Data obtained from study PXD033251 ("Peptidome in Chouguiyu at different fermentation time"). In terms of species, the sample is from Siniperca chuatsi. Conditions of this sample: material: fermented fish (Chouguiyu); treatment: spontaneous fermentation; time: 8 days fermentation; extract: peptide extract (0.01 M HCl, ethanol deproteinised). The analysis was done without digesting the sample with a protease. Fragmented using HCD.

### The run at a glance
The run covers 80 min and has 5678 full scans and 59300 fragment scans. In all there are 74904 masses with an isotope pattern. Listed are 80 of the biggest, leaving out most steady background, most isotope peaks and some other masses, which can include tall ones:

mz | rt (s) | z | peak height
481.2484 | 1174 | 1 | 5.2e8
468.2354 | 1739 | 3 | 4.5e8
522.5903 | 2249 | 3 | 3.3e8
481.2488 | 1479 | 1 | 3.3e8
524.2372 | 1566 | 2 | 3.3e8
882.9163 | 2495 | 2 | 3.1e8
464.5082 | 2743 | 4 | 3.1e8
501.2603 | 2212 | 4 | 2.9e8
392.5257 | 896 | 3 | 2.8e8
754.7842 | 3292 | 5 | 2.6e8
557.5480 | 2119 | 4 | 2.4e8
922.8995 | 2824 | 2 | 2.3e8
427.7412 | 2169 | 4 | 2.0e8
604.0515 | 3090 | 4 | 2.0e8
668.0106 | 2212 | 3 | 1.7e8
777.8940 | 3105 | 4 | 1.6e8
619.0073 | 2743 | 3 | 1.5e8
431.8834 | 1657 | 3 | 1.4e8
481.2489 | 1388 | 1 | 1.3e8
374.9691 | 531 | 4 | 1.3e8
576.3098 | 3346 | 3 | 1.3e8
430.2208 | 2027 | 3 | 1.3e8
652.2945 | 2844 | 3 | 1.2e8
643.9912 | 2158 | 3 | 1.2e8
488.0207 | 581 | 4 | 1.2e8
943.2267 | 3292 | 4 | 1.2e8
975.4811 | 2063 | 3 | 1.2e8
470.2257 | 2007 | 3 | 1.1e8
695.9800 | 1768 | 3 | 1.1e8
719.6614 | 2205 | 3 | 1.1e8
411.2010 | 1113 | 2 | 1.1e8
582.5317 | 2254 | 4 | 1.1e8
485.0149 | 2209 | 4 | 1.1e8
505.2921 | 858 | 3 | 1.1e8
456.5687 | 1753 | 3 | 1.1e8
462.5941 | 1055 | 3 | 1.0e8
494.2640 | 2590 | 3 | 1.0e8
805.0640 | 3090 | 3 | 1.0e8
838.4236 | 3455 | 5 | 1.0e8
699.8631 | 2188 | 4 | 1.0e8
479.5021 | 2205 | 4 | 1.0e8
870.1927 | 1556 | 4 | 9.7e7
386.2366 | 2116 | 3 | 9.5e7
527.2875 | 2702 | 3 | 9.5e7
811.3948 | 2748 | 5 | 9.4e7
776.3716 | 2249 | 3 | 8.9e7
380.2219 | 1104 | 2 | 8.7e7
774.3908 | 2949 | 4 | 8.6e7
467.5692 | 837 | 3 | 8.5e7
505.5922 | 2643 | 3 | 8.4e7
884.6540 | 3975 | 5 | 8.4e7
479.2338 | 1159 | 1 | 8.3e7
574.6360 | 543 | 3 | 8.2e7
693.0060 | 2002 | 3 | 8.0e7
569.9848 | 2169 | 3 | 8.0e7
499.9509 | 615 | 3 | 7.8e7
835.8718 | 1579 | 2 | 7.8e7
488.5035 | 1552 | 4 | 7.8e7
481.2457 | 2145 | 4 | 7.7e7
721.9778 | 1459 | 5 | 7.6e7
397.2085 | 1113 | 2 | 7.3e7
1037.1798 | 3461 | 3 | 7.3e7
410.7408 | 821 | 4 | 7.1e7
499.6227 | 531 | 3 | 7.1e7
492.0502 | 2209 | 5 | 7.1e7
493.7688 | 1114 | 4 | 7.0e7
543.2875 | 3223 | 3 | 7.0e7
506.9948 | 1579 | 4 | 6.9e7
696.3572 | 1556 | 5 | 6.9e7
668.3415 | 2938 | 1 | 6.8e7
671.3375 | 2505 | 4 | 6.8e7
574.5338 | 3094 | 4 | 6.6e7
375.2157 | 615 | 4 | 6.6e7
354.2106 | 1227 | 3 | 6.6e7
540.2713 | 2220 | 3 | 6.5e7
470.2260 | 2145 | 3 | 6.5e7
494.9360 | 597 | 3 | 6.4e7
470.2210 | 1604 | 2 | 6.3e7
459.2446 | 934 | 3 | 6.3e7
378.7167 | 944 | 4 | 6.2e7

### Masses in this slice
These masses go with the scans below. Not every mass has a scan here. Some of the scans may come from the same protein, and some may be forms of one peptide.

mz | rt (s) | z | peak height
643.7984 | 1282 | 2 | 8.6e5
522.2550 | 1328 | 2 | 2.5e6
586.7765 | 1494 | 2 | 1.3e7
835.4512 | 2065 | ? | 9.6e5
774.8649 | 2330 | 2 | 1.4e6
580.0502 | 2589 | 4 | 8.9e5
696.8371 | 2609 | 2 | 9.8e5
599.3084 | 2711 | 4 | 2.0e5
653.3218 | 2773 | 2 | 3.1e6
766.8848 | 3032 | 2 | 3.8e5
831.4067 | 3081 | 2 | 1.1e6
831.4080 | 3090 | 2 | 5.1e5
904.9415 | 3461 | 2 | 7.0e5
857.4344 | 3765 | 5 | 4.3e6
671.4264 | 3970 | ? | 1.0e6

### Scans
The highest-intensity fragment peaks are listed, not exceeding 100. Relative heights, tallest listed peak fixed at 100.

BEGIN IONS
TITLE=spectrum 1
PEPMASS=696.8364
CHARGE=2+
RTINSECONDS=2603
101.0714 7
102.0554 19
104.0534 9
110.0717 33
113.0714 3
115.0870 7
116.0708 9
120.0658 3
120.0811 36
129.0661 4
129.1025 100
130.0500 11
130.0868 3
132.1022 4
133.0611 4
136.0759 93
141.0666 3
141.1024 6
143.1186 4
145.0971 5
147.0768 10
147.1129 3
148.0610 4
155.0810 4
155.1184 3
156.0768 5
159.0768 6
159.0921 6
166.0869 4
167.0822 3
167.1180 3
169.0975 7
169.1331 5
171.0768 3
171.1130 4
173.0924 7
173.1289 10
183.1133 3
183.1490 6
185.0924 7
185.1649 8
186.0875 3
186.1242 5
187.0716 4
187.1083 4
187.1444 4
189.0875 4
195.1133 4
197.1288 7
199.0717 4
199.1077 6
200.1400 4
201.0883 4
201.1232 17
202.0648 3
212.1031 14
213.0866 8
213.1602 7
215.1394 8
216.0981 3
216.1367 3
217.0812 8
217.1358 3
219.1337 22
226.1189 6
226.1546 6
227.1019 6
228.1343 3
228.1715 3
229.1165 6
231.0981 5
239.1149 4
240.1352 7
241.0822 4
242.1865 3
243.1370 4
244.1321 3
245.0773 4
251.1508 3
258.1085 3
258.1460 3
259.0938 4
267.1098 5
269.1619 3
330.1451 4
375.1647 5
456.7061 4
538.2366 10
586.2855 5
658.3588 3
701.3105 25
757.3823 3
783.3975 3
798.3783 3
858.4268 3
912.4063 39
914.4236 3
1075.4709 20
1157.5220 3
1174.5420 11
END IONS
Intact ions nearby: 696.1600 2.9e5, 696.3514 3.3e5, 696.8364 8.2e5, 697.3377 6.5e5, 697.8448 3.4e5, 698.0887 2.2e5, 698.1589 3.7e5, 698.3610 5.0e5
Fragment matches: 219.1337: y2 +LS, 186.1242: b2 +KG, 586.2855: b6, 701.3105: b7 +D, 912.4063: b9 +PN, 456.7061: b9++, 1075.4709: b10 +Y, 538.2366: b10++, 1174.5420: b11 +V, 201.1232: y2-H2O, 169.0975: b2-NH3, 226.1189: b3-NH3, 1157.5220: b11-NH3, 375.1647: int. PNY, 136.0759: imm Y
Best hit: KGGDDLDPNYVLS, good
Protein: creatine kinase (C7ASM1, Siniperca chuatsi)

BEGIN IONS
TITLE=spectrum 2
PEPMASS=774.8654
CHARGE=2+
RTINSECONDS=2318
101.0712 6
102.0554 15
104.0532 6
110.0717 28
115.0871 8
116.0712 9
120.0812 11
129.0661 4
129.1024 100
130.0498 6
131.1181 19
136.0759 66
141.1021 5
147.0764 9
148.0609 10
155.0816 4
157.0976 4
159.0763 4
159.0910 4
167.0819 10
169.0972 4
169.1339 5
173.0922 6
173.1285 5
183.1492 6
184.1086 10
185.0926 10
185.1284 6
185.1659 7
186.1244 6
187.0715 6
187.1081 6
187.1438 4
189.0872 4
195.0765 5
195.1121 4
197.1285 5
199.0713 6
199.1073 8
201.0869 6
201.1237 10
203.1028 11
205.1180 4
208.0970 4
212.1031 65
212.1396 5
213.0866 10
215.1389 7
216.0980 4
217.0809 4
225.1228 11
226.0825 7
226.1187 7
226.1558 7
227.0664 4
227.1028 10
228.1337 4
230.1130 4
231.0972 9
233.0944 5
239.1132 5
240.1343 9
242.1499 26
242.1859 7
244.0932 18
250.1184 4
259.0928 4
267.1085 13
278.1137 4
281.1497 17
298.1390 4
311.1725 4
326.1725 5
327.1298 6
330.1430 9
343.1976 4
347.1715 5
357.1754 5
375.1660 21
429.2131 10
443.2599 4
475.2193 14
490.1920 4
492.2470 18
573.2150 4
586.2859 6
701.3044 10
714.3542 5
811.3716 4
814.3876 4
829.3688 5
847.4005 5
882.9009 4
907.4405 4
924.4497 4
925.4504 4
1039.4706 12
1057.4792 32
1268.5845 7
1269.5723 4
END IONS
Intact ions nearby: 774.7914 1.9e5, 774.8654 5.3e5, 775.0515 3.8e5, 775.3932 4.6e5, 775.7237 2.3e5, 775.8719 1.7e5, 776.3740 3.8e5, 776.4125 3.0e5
Fragment matches: 281.1497: y2 +YV, 492.2470: y4 +PN, 244.0932: b2 +EN, 357.1754: b3 +L, 829.3688: b8, 1057.4792: b10 +LD, 1268.5845: b12 +PN, 475.2193: y4-NH3, 226.0825: b2-H2O, 227.0664: b2-NH3, 924.4497: b9-H2O, 1039.4706: b10-H2O, 102.0554: a1, 216.0980: a2, 326.1725: int. LDP, 327.1298: int. DPN, 375.1660: int. PNY, 490.1920: int. DPNY, 136.0759: imm Y
Best hit: ENLKGGDDLDPNYV, good
Protein: creatine kinase (C7ASM1, Siniperca chuatsi)

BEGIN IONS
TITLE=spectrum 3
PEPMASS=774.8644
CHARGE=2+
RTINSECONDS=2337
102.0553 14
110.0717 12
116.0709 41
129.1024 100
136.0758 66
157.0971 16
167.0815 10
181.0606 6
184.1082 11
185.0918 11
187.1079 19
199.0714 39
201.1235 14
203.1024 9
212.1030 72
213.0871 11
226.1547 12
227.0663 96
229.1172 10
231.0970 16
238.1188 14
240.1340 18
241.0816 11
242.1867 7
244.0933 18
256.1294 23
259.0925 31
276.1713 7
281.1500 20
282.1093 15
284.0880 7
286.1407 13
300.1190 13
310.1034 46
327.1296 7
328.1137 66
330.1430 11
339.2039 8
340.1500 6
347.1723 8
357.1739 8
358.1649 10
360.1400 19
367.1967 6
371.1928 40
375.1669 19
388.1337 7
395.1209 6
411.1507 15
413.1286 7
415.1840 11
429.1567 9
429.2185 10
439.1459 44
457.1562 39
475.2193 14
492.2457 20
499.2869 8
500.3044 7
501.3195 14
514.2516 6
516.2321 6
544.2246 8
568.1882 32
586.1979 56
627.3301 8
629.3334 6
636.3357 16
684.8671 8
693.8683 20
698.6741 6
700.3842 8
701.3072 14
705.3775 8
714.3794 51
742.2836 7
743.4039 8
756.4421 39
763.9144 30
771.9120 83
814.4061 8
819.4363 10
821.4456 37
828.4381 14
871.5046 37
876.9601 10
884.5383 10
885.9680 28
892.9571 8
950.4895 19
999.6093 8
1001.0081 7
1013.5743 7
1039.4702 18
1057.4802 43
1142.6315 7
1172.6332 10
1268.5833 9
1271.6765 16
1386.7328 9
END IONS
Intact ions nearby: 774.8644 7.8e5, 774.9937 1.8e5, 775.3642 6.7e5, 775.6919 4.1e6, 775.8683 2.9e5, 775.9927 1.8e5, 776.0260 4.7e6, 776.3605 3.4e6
Same precursor as scan 2 and at about the same time. Shared peaks include that scan's b2, b3, b10, b12, y2 and y4.
Fragment matches: 281.1500: y2 +YV, 492.2457: y4 +PN, 244.0933: b2 +EN, 357.1739: b3 +L, 415.1840: b8++, 1057.4802: b10 +LD, 1268.5833: b12 +PN, 475.2193: y4-NH3, 227.0663: b2-NH3, 340.1500: b3-NH3, 1039.4702: b10-H2O, 102.0553: a1, 136.0758: imm Y
Best hit: ENLKGGDDLDPNYV, good
Protein: creatine kinase (C7ASM1, Siniperca chuatsi)

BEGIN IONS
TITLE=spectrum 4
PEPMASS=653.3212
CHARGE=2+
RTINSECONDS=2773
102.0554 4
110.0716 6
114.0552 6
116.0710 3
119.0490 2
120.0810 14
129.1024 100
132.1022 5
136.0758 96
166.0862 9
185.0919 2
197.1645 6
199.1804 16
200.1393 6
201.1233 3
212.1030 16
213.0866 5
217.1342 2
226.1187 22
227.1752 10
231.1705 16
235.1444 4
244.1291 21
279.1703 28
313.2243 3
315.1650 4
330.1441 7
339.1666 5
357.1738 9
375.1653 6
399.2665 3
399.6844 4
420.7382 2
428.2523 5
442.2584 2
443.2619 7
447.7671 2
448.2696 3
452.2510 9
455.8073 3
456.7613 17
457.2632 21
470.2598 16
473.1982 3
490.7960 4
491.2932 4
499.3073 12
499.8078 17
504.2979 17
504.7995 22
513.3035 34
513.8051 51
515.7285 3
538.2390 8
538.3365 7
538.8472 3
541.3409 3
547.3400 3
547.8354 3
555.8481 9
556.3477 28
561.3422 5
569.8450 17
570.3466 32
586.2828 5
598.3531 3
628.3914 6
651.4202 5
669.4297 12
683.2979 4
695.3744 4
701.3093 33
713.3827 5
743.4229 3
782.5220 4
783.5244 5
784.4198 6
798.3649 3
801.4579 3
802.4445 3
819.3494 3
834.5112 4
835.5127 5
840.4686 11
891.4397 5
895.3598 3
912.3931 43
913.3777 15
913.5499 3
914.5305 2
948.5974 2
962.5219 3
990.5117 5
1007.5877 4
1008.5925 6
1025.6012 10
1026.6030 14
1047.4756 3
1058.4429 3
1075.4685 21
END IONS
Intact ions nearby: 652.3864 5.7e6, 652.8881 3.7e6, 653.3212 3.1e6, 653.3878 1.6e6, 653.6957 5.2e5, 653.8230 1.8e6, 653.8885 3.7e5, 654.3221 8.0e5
Against scan 1, the neutral mass is about 87.03 Da lighter. The peaks in common include that scan's b6, b7, b10 and b10++. Moved by the same mass: that scan's y2 to 132.1022 (y1 here).
Fragment matches: 132.1022: y1 +L, 231.1705: y2 +V, 473.1982: b5, 586.2828: b6 +L, 701.3093: b7 +D, 798.3649: b8 +P, 399.6844: b8++, 1075.4685: b10 +NY, 538.2390: b10++, 226.1187: b3-NH3, 683.2979: b7-H2O, 1058.4429: b10-NH3, 1047.4756: a10, 375.1653: int. PNY, 136.0758: imm Y
Best hit: KGGDDLDPNYVL, firm
Protein: creatine kinase (C7ASM1, Siniperca chuatsi)

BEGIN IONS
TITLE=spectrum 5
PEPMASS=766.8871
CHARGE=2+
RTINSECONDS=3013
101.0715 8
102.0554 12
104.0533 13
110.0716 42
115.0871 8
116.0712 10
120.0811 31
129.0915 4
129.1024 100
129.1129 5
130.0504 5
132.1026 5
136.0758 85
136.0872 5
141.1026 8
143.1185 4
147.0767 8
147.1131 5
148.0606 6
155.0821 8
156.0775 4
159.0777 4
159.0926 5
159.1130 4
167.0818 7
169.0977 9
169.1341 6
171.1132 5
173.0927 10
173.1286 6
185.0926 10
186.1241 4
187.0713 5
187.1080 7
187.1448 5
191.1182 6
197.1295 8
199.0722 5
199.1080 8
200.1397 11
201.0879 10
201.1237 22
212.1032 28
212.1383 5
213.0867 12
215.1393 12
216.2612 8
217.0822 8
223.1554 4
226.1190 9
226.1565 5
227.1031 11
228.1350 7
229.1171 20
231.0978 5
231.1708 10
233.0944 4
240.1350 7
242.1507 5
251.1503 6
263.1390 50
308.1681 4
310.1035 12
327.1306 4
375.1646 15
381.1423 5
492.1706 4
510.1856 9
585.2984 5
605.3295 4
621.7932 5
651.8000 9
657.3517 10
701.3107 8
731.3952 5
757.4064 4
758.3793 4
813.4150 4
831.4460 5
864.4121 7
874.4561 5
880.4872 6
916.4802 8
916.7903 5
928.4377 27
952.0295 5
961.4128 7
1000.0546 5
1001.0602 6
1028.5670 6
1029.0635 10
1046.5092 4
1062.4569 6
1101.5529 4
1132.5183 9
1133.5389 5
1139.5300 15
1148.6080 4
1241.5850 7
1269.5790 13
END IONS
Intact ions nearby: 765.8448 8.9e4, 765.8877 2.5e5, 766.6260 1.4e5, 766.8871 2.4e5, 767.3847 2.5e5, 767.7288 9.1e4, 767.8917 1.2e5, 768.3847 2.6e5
Against scan 4, this peptide measures about 227.13 Da heavier. Recurring here: that scan's y1 and y2. Moved by the same mass, divided by the ion's charge: scan 4's b6 to 813.4150 (b8 here), b7 to 928.4377 (b9 here), b10++ to 651.8000 (b12++ here).
Fragment matches: 132.1026: y1 +L, 231.1708: y2 +V, 605.3295: y5 +PNY, 228.1350: b2 +NL, 585.2984: b6, 813.4150: b8 +DL, 928.4377: b9 +D, 1139.5300: b11 +PN, 651.8000: b12++ +Y, 200.1397: a2, 758.3793: precursor-NH3++, 136.0758: imm Y
Best hit: NLKGGDDLDPNYVL, good
Protein: creatine kinase (C7ASM1, Siniperca chuatsi)

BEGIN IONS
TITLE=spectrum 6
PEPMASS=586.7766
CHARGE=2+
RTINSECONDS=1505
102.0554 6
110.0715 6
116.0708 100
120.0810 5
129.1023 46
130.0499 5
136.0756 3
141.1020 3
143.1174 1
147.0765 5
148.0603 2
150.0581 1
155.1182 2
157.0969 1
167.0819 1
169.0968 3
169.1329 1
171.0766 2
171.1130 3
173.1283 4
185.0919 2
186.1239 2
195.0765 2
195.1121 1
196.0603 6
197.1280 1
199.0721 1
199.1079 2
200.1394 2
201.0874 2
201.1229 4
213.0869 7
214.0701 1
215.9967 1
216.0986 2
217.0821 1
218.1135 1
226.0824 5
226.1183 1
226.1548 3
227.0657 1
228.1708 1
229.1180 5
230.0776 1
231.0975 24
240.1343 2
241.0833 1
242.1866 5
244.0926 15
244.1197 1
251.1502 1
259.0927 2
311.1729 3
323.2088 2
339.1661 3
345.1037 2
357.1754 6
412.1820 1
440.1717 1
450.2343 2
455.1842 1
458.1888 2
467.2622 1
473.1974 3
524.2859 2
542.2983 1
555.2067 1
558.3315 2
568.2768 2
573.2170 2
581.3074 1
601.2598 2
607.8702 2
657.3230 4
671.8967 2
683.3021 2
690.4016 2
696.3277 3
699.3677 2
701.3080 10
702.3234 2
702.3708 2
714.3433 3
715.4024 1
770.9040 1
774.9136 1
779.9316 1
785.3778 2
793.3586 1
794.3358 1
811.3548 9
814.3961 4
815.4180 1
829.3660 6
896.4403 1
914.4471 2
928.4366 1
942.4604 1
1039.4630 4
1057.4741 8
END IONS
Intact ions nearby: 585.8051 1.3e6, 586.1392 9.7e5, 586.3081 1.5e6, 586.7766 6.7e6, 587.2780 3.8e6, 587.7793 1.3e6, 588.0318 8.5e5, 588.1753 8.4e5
Against scan 3, this peptide measures about 376.18 Da lighter. Recurring here: that scan's b2, b3 and b10. Moved by the same mass: scan 3's y4 to 116.0708 (y1 here).
Fragment matches: 116.0708: y1 +P, 231.0975: y2 +D, 244.0926: b2 +EN, 357.1754: b3 +L, 542.2983: b5 +KG, 714.3433: b7 +GD, 829.3660: b8 +D, 942.4604: b9 +L, 1057.4741: b10 +D, 213.0869: y2-H2O, 226.0824: b2-H2O, 227.0657: b2-NH3, 339.1661: b3-H2O, 467.2622: b4-H2O, 524.2859: b5-H2O, 581.3074: b6-H2O, 696.3277: b7-H2O, 811.3548: b8-H2O, 1039.4630: b10-H2O, 102.0554: a1, 216.0986: a2, 186.1239: int. KG, 201.1229: int. DL-CO, 229.1180: int. DL, 230.0776: int. GGD, 242.1866: int. LK, 345.1037: int. GGDD
Best hit: ENLKGGDDLDP, firm
Protein: creatine kinase (C7ASM1, Siniperca chuatsi)

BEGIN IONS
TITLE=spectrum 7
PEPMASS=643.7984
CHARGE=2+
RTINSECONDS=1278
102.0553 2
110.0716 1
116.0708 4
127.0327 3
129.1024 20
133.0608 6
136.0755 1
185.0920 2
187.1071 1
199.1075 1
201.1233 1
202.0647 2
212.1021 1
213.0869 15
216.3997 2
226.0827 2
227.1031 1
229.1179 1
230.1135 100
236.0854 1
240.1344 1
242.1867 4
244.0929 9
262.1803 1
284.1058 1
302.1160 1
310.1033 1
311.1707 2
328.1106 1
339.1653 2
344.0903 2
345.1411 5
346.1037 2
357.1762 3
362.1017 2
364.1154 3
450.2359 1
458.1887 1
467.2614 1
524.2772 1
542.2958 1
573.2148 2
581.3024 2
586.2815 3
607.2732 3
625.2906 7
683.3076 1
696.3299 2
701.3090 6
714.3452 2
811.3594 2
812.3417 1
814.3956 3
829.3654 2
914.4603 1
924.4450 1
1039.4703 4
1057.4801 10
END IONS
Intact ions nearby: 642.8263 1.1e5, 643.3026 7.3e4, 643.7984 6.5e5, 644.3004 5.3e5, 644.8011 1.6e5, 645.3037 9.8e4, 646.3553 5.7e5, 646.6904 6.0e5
Relative to scan 6, this peptide measures about 114.04 Da heavier. The peaks in common include that scan's b2, b3, b5, b7, b8 and b10. Shifted by that mass: that scan's y1 to 230.1135 (y2 here), y2 to 345.1411 (y3 here).
Fragment matches: 133.0608: y1 +N, 230.1135: y2 +P, 345.1411: y3 +D, 244.0929: b2 +EN, 357.1762: b3 +L, 542.2958: b5 +KG, 714.3452: b7 +GD, 829.3654: b8 +D, 1057.4801: b10 +LD, 212.1021: y2-H2O, 213.0869: y2-NH3, 328.1106: y3-NH3, 226.0827: b2-H2O, 339.1653: b3-H2O, 467.2614: b4-H2O, 524.2772: b5-H2O, 581.3024: b6-H2O, 696.3299: b7-H2O, 811.3594: b8-H2O, 812.3417: b8-NH3, 924.4450: b9-H2O, 1039.4703: b10-H2O, 102.0553: a1, 201.1233: int. DL-CO, 229.1179: int. DL, 242.1867: int. LK
Best hit: ENLKGGDDLDPN, firm
Protein: creatine kinase (C7ASM1, Siniperca chuatsi)

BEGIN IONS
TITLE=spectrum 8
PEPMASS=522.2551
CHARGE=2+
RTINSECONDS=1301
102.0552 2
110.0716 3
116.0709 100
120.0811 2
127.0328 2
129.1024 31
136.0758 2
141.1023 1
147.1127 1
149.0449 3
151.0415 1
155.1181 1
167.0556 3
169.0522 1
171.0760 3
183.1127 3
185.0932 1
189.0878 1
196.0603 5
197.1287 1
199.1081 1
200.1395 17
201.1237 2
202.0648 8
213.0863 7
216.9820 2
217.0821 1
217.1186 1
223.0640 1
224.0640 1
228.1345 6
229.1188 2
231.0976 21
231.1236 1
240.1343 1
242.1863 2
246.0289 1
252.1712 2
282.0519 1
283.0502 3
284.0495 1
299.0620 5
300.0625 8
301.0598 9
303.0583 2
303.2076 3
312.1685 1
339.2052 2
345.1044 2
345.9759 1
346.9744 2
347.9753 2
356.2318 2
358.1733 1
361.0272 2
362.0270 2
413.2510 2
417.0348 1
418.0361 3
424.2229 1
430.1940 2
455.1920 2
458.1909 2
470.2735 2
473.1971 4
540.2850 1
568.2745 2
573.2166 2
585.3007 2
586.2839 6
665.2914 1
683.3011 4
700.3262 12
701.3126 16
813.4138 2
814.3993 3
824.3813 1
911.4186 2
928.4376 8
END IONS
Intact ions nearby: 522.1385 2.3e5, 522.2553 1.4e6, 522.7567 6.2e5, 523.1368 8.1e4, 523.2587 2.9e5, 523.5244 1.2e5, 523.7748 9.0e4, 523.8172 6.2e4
Relative to scan 6, this peptide measures about 129.04 Da lighter. The peaks in common include scan 6's y1 and y2. Moved by the same mass: scan 6's b3 to 228.1345 (b2 here), b5 to 413.2510 (b4 here), b7 to 585.3007 (b6 here), b8 to 700.3262 (b7 here), b9 to 813.4138 (b8 here).
Fragment matches: 116.0709: y1 +P, 231.0976: y2 +D, 228.1345: b2 +NL, 356.2318: b3 +K, 413.2510: b4 +G, 470.2735: b5 +G, 585.3007: b6 +D, 700.3262: b7 +D, 813.4138: b8 +L, 928.4376: b9 +D, 213.0863: y2-H2O, 339.2052: b3-NH3, 568.2745: b6-NH3, 683.3011: b7-NH3, 911.4186: b9-NH3, 200.1395: a2, 201.1237: int. DL-CO, 229.1188: int. DL, 242.1863: int. LK, 345.1044: int. GGDD, 358.1733: int. KGGD
Best hit: NLKGGDDLDP, firm
Protein: creatine kinase (C7ASM1, Siniperca chuatsi)

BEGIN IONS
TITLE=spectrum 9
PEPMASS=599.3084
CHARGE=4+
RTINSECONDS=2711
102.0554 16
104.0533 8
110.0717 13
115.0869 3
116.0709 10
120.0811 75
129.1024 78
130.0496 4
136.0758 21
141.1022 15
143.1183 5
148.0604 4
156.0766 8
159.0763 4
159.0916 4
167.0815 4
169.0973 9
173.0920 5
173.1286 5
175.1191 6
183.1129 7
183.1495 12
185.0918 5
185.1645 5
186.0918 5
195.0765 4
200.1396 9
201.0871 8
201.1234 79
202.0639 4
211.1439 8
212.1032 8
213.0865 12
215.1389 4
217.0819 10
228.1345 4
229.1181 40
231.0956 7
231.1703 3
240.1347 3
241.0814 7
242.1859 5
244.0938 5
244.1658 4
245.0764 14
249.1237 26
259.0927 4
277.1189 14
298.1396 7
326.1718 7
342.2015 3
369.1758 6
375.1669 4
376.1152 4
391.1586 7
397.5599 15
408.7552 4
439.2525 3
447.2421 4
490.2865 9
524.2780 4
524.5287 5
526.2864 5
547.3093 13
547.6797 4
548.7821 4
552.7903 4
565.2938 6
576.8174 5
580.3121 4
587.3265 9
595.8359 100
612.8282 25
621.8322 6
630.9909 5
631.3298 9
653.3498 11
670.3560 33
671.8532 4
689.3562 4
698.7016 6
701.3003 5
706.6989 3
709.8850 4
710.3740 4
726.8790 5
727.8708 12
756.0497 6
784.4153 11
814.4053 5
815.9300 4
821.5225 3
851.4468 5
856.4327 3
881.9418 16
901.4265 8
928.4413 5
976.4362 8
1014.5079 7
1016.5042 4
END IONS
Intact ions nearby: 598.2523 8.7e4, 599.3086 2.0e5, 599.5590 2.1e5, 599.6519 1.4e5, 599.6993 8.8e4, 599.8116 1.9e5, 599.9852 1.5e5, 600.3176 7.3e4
Fragment matches: 175.1191: y1 +R, 408.7552: y7++, 490.2865: y8++ +Y, 547.3093: y9++ +N, 595.8359: y10++ +P, 397.5599: y10+++, 653.3498: y11++ +D, 709.8850: y12++ +L, 881.9418: y16++, 630.9909: y17+++ +K, 706.6989: y19+++ +NL, 277.1189: b2 +FE, 391.1586: b3 +N, 689.3562: b6 +LKG, 976.4362: b9 +GDD, 587.3265: y5-NH3, 249.1237: a2, 326.1718: int. LDP, 375.1669: int. PNY, 102.0554: imm E, 120.0811: imm F, 136.0758: imm Y, 631.3298: y17+++ M+1
Best hit: FENLKGGDDLDPNYVLSSRVR, firm
Protein: creatine kinase (C7ASM1, Siniperca chuatsi)

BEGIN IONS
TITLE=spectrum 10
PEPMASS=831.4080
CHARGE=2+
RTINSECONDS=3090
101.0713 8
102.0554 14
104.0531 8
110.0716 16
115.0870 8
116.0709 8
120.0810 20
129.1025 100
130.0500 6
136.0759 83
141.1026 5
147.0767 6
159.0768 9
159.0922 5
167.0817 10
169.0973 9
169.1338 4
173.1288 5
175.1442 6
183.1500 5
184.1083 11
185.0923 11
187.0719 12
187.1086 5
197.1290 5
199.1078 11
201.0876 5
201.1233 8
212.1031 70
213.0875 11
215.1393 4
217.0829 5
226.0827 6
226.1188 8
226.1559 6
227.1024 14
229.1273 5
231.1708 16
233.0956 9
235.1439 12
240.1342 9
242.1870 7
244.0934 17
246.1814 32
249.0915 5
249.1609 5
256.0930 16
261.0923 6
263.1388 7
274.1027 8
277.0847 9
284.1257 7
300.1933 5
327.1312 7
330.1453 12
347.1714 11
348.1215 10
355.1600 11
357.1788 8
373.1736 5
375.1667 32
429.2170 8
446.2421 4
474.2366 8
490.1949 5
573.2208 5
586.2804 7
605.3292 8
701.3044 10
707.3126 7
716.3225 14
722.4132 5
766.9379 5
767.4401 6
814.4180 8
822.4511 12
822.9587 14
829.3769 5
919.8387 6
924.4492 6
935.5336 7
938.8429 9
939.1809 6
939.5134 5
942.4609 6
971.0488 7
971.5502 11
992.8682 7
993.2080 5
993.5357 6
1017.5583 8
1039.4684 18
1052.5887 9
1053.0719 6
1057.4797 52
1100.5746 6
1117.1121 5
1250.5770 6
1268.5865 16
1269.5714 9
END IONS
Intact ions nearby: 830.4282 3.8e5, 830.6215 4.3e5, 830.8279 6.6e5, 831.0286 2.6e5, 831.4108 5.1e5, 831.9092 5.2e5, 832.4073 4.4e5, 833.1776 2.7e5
Against scan 2, this peptide measures about 113.09 Da heavier. The peaks in common include scan 2's b2, b3, b8, b10 and b12. Moved by the same mass: that scan's y4 to 605.3292 (y5 here).
Fragment matches: 231.1708: y2 +VL, 605.3292: y5 +PNY, 244.0934: b2 +EN, 357.1788: b3 +L, 829.3769: b8, 942.4609: b9 +L, 1057.4797: b10 +D, 1268.5865: b12 +PN, 716.3225: b13++ +Y, 226.0827: b2-H2O, 924.4492: b9-H2O, 1039.4684: b10-H2O, 1250.5770: b12-H2O, 707.3126: b13-H2O++, 102.0554: a1, 327.1312: int. DPN, 375.1667: int. PNY, 474.2366: int. PNYV, 490.1949: int. DPNY, 136.0759: imm Y
Best hit: ENLKGGDDLDPNYVL, firm
Protein: creatine kinase (C7ASM1, Siniperca chuatsi)

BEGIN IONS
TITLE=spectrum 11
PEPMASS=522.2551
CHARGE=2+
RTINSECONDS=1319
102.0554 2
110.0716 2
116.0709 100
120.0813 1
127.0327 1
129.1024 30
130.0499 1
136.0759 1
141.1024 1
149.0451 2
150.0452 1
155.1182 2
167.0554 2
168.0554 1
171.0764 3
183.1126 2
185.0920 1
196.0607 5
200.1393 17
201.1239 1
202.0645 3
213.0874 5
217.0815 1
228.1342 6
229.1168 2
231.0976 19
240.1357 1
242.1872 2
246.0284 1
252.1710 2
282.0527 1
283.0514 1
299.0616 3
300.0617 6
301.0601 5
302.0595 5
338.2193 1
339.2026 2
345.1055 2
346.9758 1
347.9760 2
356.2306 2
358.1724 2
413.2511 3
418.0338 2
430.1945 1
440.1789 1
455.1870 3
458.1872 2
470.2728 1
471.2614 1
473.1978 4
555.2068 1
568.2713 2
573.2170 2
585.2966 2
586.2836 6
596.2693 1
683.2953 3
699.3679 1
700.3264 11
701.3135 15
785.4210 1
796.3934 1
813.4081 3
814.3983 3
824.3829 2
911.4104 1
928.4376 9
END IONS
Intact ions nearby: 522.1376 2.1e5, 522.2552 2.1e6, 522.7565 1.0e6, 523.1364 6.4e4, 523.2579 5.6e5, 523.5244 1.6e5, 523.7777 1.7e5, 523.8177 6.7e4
The same precursor as scan 8 and at about the same time. The peaks in common include that scan's b4, b5, b6, b7, b8, b9, y1 and y2.
Fragment matches: 116.0709: y1 +P, 231.0976: y2 +D, 228.1342: b2 +NL, 356.2306: b3 +K, 413.2511: b4 +G, 470.2728: b5 +G, 585.2966: b6 +D, 700.3264: b7 +D, 813.4081: b8 +L, 928.4376: b9 +D, 213.0874: y2-H2O, 338.2193: b3-H2O, 339.2026: b3-NH3, 568.2713: b6-NH3, 683.2953: b7-NH3, 911.4104: b9-NH3, 200.1393: a2, 785.4210: a8, 201.1239: int. DL-CO, 229.1168: int. DL, 242.1872: int. LK, 345.1055: int. GGDD, 358.1724: int. KGGD
Best hit: NLKGGDDLDP, firm
Protein: creatine kinase (C7ASM1, Siniperca chuatsi)

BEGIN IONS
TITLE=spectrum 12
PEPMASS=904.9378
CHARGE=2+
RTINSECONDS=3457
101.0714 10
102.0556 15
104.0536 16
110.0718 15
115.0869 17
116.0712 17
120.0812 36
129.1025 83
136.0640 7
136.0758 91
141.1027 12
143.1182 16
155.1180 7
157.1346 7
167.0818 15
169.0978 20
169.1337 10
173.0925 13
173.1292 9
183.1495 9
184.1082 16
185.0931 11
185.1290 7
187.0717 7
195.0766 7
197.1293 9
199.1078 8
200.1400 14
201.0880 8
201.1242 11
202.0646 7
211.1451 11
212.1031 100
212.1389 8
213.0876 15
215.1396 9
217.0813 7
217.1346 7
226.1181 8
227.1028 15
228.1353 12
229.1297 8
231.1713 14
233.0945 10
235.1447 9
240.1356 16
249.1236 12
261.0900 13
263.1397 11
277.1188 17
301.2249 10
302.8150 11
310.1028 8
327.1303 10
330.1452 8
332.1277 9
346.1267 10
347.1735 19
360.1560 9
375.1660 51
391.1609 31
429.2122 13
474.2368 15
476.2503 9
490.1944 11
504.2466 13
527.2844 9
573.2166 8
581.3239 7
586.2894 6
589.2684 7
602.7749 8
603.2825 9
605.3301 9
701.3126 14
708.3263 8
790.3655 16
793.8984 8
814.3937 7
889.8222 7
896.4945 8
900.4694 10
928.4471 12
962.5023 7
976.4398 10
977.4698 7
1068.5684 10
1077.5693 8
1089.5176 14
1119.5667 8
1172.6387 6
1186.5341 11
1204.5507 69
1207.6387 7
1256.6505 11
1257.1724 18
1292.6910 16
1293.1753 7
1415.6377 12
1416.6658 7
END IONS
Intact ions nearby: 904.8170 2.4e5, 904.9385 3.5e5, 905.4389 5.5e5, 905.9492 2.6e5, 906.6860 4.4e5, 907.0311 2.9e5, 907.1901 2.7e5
Relative to scan 10, the neutral mass is about 147.06 Da heavier. The peaks in common include scan 10's y2 and y5. Moved by the same mass: that scan's b2 to 391.1609 (b3 here), b3 to 504.2466 (b4 here), b8 to 976.4398 (b9 here), b9 to 1089.5176 (b10 here), b10 to 1204.5507 (b11 here).
Fragment matches: 231.1713: y2 +VL, 605.3301: y5 +PNY, 277.1188: b2 +FE, 391.1609: b3 +N, 504.2466: b4 +L, 976.4398: b9, 1089.5176: b10 +L, 1204.5507: b11 +D, 602.7749: b11++, 1415.6377: b13 +PN, 708.3263: b13++, 1186.5341: b11-H2O, 249.1236: a2, 476.2503: a4, 327.1303: int. DPN, 375.1660: int. PNY, 474.2368: int. PNYV, 490.1944: int. DPNY, 102.0556: imm E, 120.0812: imm F, 136.0758: imm Y
Best hit: FENLKGGDDLDPNYVL, firm
Protein: creatine kinase (C7ASM1, Siniperca chuatsi)

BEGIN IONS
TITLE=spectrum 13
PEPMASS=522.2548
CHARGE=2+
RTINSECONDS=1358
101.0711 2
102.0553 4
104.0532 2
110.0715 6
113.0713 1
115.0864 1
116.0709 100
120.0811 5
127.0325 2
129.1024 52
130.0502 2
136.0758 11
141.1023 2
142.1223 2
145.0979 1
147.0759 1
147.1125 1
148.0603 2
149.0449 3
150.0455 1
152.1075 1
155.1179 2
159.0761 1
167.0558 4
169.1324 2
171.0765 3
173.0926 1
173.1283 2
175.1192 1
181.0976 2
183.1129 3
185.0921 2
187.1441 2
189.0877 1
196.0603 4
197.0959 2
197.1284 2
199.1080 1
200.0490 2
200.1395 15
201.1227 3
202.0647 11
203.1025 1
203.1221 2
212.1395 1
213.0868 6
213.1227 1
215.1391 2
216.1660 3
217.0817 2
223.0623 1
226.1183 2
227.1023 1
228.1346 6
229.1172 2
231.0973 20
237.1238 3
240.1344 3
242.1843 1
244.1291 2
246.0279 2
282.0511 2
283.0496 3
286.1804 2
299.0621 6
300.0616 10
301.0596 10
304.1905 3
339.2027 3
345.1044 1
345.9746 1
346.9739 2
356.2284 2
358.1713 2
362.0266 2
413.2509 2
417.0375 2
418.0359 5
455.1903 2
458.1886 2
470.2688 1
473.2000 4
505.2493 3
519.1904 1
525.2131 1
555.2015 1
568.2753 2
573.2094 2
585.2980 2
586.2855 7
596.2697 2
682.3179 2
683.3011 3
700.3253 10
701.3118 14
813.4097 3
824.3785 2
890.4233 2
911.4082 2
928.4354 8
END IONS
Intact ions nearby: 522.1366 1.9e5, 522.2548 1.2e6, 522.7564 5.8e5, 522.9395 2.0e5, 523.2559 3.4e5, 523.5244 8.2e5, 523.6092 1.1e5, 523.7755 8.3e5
Same precursor as scan 8. The peaks in common include that scan's b4, b5, b6, b7, b8, b9, y1 and y2.
Fragment matches: 116.0709: y1 +P, 231.0973: y2 +D, 228.1346: b2 +NL, 356.2284: b3 +K, 413.2509: b4 +G, 470.2688: b5 +G, 585.2980: b6 +D, 700.3253: b7 +D, 813.4097: b8 +L, 928.4354: b9 +D, 213.0868: y2-H2O, 339.2027: b3-NH3, 568.2753: b6-NH3, 682.3179: b7-H2O, 683.3011: b7-NH3, 911.4082: b9-NH3, 200.1395: a2, 201.1227: int. DL-CO, 229.1172: int. DL, 242.1843: int. LK, 345.1044: int. GGDD, 358.1713: int. KGGD
Best hit: NLKGGDDLDP, firm
Protein: creatine kinase (C7ASM1, Siniperca chuatsi)

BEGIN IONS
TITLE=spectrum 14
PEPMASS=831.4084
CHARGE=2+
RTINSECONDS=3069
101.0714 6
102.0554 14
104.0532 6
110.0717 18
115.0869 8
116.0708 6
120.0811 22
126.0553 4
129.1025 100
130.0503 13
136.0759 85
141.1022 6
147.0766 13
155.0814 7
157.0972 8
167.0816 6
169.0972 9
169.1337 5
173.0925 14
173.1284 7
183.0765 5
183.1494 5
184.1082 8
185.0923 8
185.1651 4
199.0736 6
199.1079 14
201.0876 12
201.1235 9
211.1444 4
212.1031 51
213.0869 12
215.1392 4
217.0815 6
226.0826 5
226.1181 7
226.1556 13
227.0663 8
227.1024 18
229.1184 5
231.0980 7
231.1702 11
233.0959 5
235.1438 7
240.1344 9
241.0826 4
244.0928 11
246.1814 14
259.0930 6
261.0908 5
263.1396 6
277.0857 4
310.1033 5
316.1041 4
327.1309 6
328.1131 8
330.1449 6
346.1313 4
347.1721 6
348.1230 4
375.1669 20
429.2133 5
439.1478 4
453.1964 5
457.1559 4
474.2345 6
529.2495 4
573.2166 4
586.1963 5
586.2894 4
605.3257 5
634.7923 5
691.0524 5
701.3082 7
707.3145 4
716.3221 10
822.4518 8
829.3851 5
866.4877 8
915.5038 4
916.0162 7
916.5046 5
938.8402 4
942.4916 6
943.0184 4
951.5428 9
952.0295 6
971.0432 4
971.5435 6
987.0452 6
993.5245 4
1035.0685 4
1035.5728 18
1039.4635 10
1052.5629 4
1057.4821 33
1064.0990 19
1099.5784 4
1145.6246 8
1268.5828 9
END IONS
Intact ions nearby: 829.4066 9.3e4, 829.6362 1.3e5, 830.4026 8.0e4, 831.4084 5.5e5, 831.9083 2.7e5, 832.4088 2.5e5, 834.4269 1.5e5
Same precursor as scan 10 and at about the same time. The peaks in common include scan 10's b2, b8, b10, b12, b13++, y2 and y5.
Fragment matches: 231.1702: y2 +VL, 605.3257: y5 +PNY, 244.0928: b2 +EN, 829.3851: b8, 1057.4821: b10 +LD, 529.2495: b10++, 1268.5828: b12 +PN, 634.7923: b12++, 716.3221: b13++ +Y, 226.0826: b2-H2O, 227.0663: b2-NH3, 1039.4635: b10-H2O, 707.3145: b13-H2O++, 102.0554: a1, 327.1309: int. DPN, 375.1669: int. PNY, 474.2345: int. PNYV, 136.0759: imm Y
Best hit: ENLKGGDDLDPNYVL, good
Protein: creatine kinase (C7ASM1, Siniperca chuatsi)

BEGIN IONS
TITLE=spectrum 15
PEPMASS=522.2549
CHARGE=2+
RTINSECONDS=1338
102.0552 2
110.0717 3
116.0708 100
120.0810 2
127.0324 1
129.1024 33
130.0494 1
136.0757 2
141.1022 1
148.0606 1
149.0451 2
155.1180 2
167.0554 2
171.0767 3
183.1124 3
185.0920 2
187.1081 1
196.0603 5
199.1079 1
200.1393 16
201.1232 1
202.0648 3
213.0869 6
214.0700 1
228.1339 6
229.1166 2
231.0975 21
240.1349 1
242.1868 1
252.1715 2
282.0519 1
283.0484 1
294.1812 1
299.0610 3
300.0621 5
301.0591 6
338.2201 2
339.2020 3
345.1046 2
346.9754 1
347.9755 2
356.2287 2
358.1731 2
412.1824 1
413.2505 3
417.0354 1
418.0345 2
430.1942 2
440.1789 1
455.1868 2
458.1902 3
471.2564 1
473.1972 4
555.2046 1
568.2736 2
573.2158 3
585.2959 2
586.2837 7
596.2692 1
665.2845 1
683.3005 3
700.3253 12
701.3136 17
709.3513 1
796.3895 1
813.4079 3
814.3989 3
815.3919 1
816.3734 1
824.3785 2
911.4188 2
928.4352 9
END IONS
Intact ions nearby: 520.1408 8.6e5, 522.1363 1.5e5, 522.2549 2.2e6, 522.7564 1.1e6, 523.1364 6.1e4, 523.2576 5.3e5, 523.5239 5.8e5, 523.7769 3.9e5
The same precursor as scan 13 and at about the same time. Shared peaks include that scan's b3, b4, b6, b7, b8, b9, y1 and y2.
Fragment matches: 116.0708: y1 +P, 231.0975: y2 +D, 816.3734: y8, 228.1339: b2 +NL, 356.2287: b3 +K, 413.2505: b4 +G, 585.2959: b6 +GD, 700.3253: b7 +D, 813.4079: b8 +L, 928.4352: b9 +D, 213.0869: y2-H2O, 338.2201: b3-H2O, 339.2020: b3-NH3, 568.2736: b6-NH3, 683.3005: b7-NH3, 796.3895: b8-NH3, 200.1393: a2, 201.1232: int. DL-CO, 229.1166: int. DL, 242.1868: int. LK, 345.1046: int. GGDD, 358.1731: int. KGGD
Best hit: NLKGGDDLDP, firm
Protein: creatine kinase (C7ASM1, Siniperca chuatsi)

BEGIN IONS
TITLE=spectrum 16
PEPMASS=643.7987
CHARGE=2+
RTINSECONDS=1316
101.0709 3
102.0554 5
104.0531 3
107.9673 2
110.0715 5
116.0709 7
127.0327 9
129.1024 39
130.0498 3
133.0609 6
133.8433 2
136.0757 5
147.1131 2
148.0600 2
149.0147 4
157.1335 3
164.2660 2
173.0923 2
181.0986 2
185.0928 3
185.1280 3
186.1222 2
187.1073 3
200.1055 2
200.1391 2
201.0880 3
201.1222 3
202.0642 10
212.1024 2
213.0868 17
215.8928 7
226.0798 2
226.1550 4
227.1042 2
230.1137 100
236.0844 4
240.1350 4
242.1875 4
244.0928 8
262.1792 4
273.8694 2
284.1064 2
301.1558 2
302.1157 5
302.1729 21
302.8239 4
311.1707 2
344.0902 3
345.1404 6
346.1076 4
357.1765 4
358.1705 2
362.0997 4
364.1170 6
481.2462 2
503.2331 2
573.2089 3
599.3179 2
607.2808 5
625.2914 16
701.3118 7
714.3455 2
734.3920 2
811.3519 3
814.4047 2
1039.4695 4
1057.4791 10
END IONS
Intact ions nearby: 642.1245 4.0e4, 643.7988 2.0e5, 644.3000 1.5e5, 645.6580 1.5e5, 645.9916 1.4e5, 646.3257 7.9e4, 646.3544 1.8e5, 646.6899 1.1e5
The same precursor as scan 7. The peaks in common include that scan's b2, b3, b7, b10, y1, y2 and y3.
Fragment matches: 133.0609: y1 +N, 230.1137: y2 +P, 345.1404: y3 +D, 244.0928: b2 +EN, 357.1765: b3 +L, 599.3179: b6 +KGG, 714.3455: b7 +D, 1057.4791: b10 +DLD, 212.1024: y2-H2O, 213.0868: y2-NH3, 226.0798: b2-H2O, 811.3519: b8-H2O, 1039.4695: b10-H2O, 102.0554: a1, 186.1222: int. KG, 242.1875: int. LK, 358.1705: int. KGGD
Best hit: ENLKGGDDLDPN, firm
Protein: creatine kinase (C7ASM1, Siniperca chuatsi)

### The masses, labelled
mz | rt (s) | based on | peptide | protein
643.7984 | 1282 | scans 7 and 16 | ENLKGGDDLDPN | creatine kinase (C7ASM1)
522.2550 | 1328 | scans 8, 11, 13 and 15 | NLKGGDDLDP | creatine kinase (C7ASM1)
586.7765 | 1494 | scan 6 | ENLKGGDDLDP | creatine kinase (C7ASM1)
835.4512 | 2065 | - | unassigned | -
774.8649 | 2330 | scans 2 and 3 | ENLKGGDDLDPNYV | creatine kinase (C7ASM1)
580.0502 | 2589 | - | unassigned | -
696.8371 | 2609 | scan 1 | KGGDDLDPNYVLS | creatine kinase (C7ASM1)
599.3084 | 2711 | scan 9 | FENLKGGDDLDPNYVLSSRVR | creatine kinase (C7ASM1)
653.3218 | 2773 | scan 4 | KGGDDLDPNYVL | creatine kinase (C7ASM1)
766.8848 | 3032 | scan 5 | NLKGGDDLDPNYVL | creatine kinase (C7ASM1)
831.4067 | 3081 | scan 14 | ENLKGGDDLDPNYVL | creatine kinase (C7ASM1)
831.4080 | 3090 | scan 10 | ENLKGGDDLDPNYVL | creatine kinase (C7ASM1)
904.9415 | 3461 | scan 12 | FENLKGGDDLDPNYVL | creatine kinase (C7ASM1)
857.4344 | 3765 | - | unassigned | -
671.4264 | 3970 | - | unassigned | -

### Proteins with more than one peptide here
- Scans 1, 2, 3, 4, 5, 6, 7, 8, 9, 10, 11, 12, 13, 14, 15 and 16: 10 peptides of creatine kinase (C7ASM1, Siniperca chuatsi). These scans cover residues 112-132 of its 381 residues.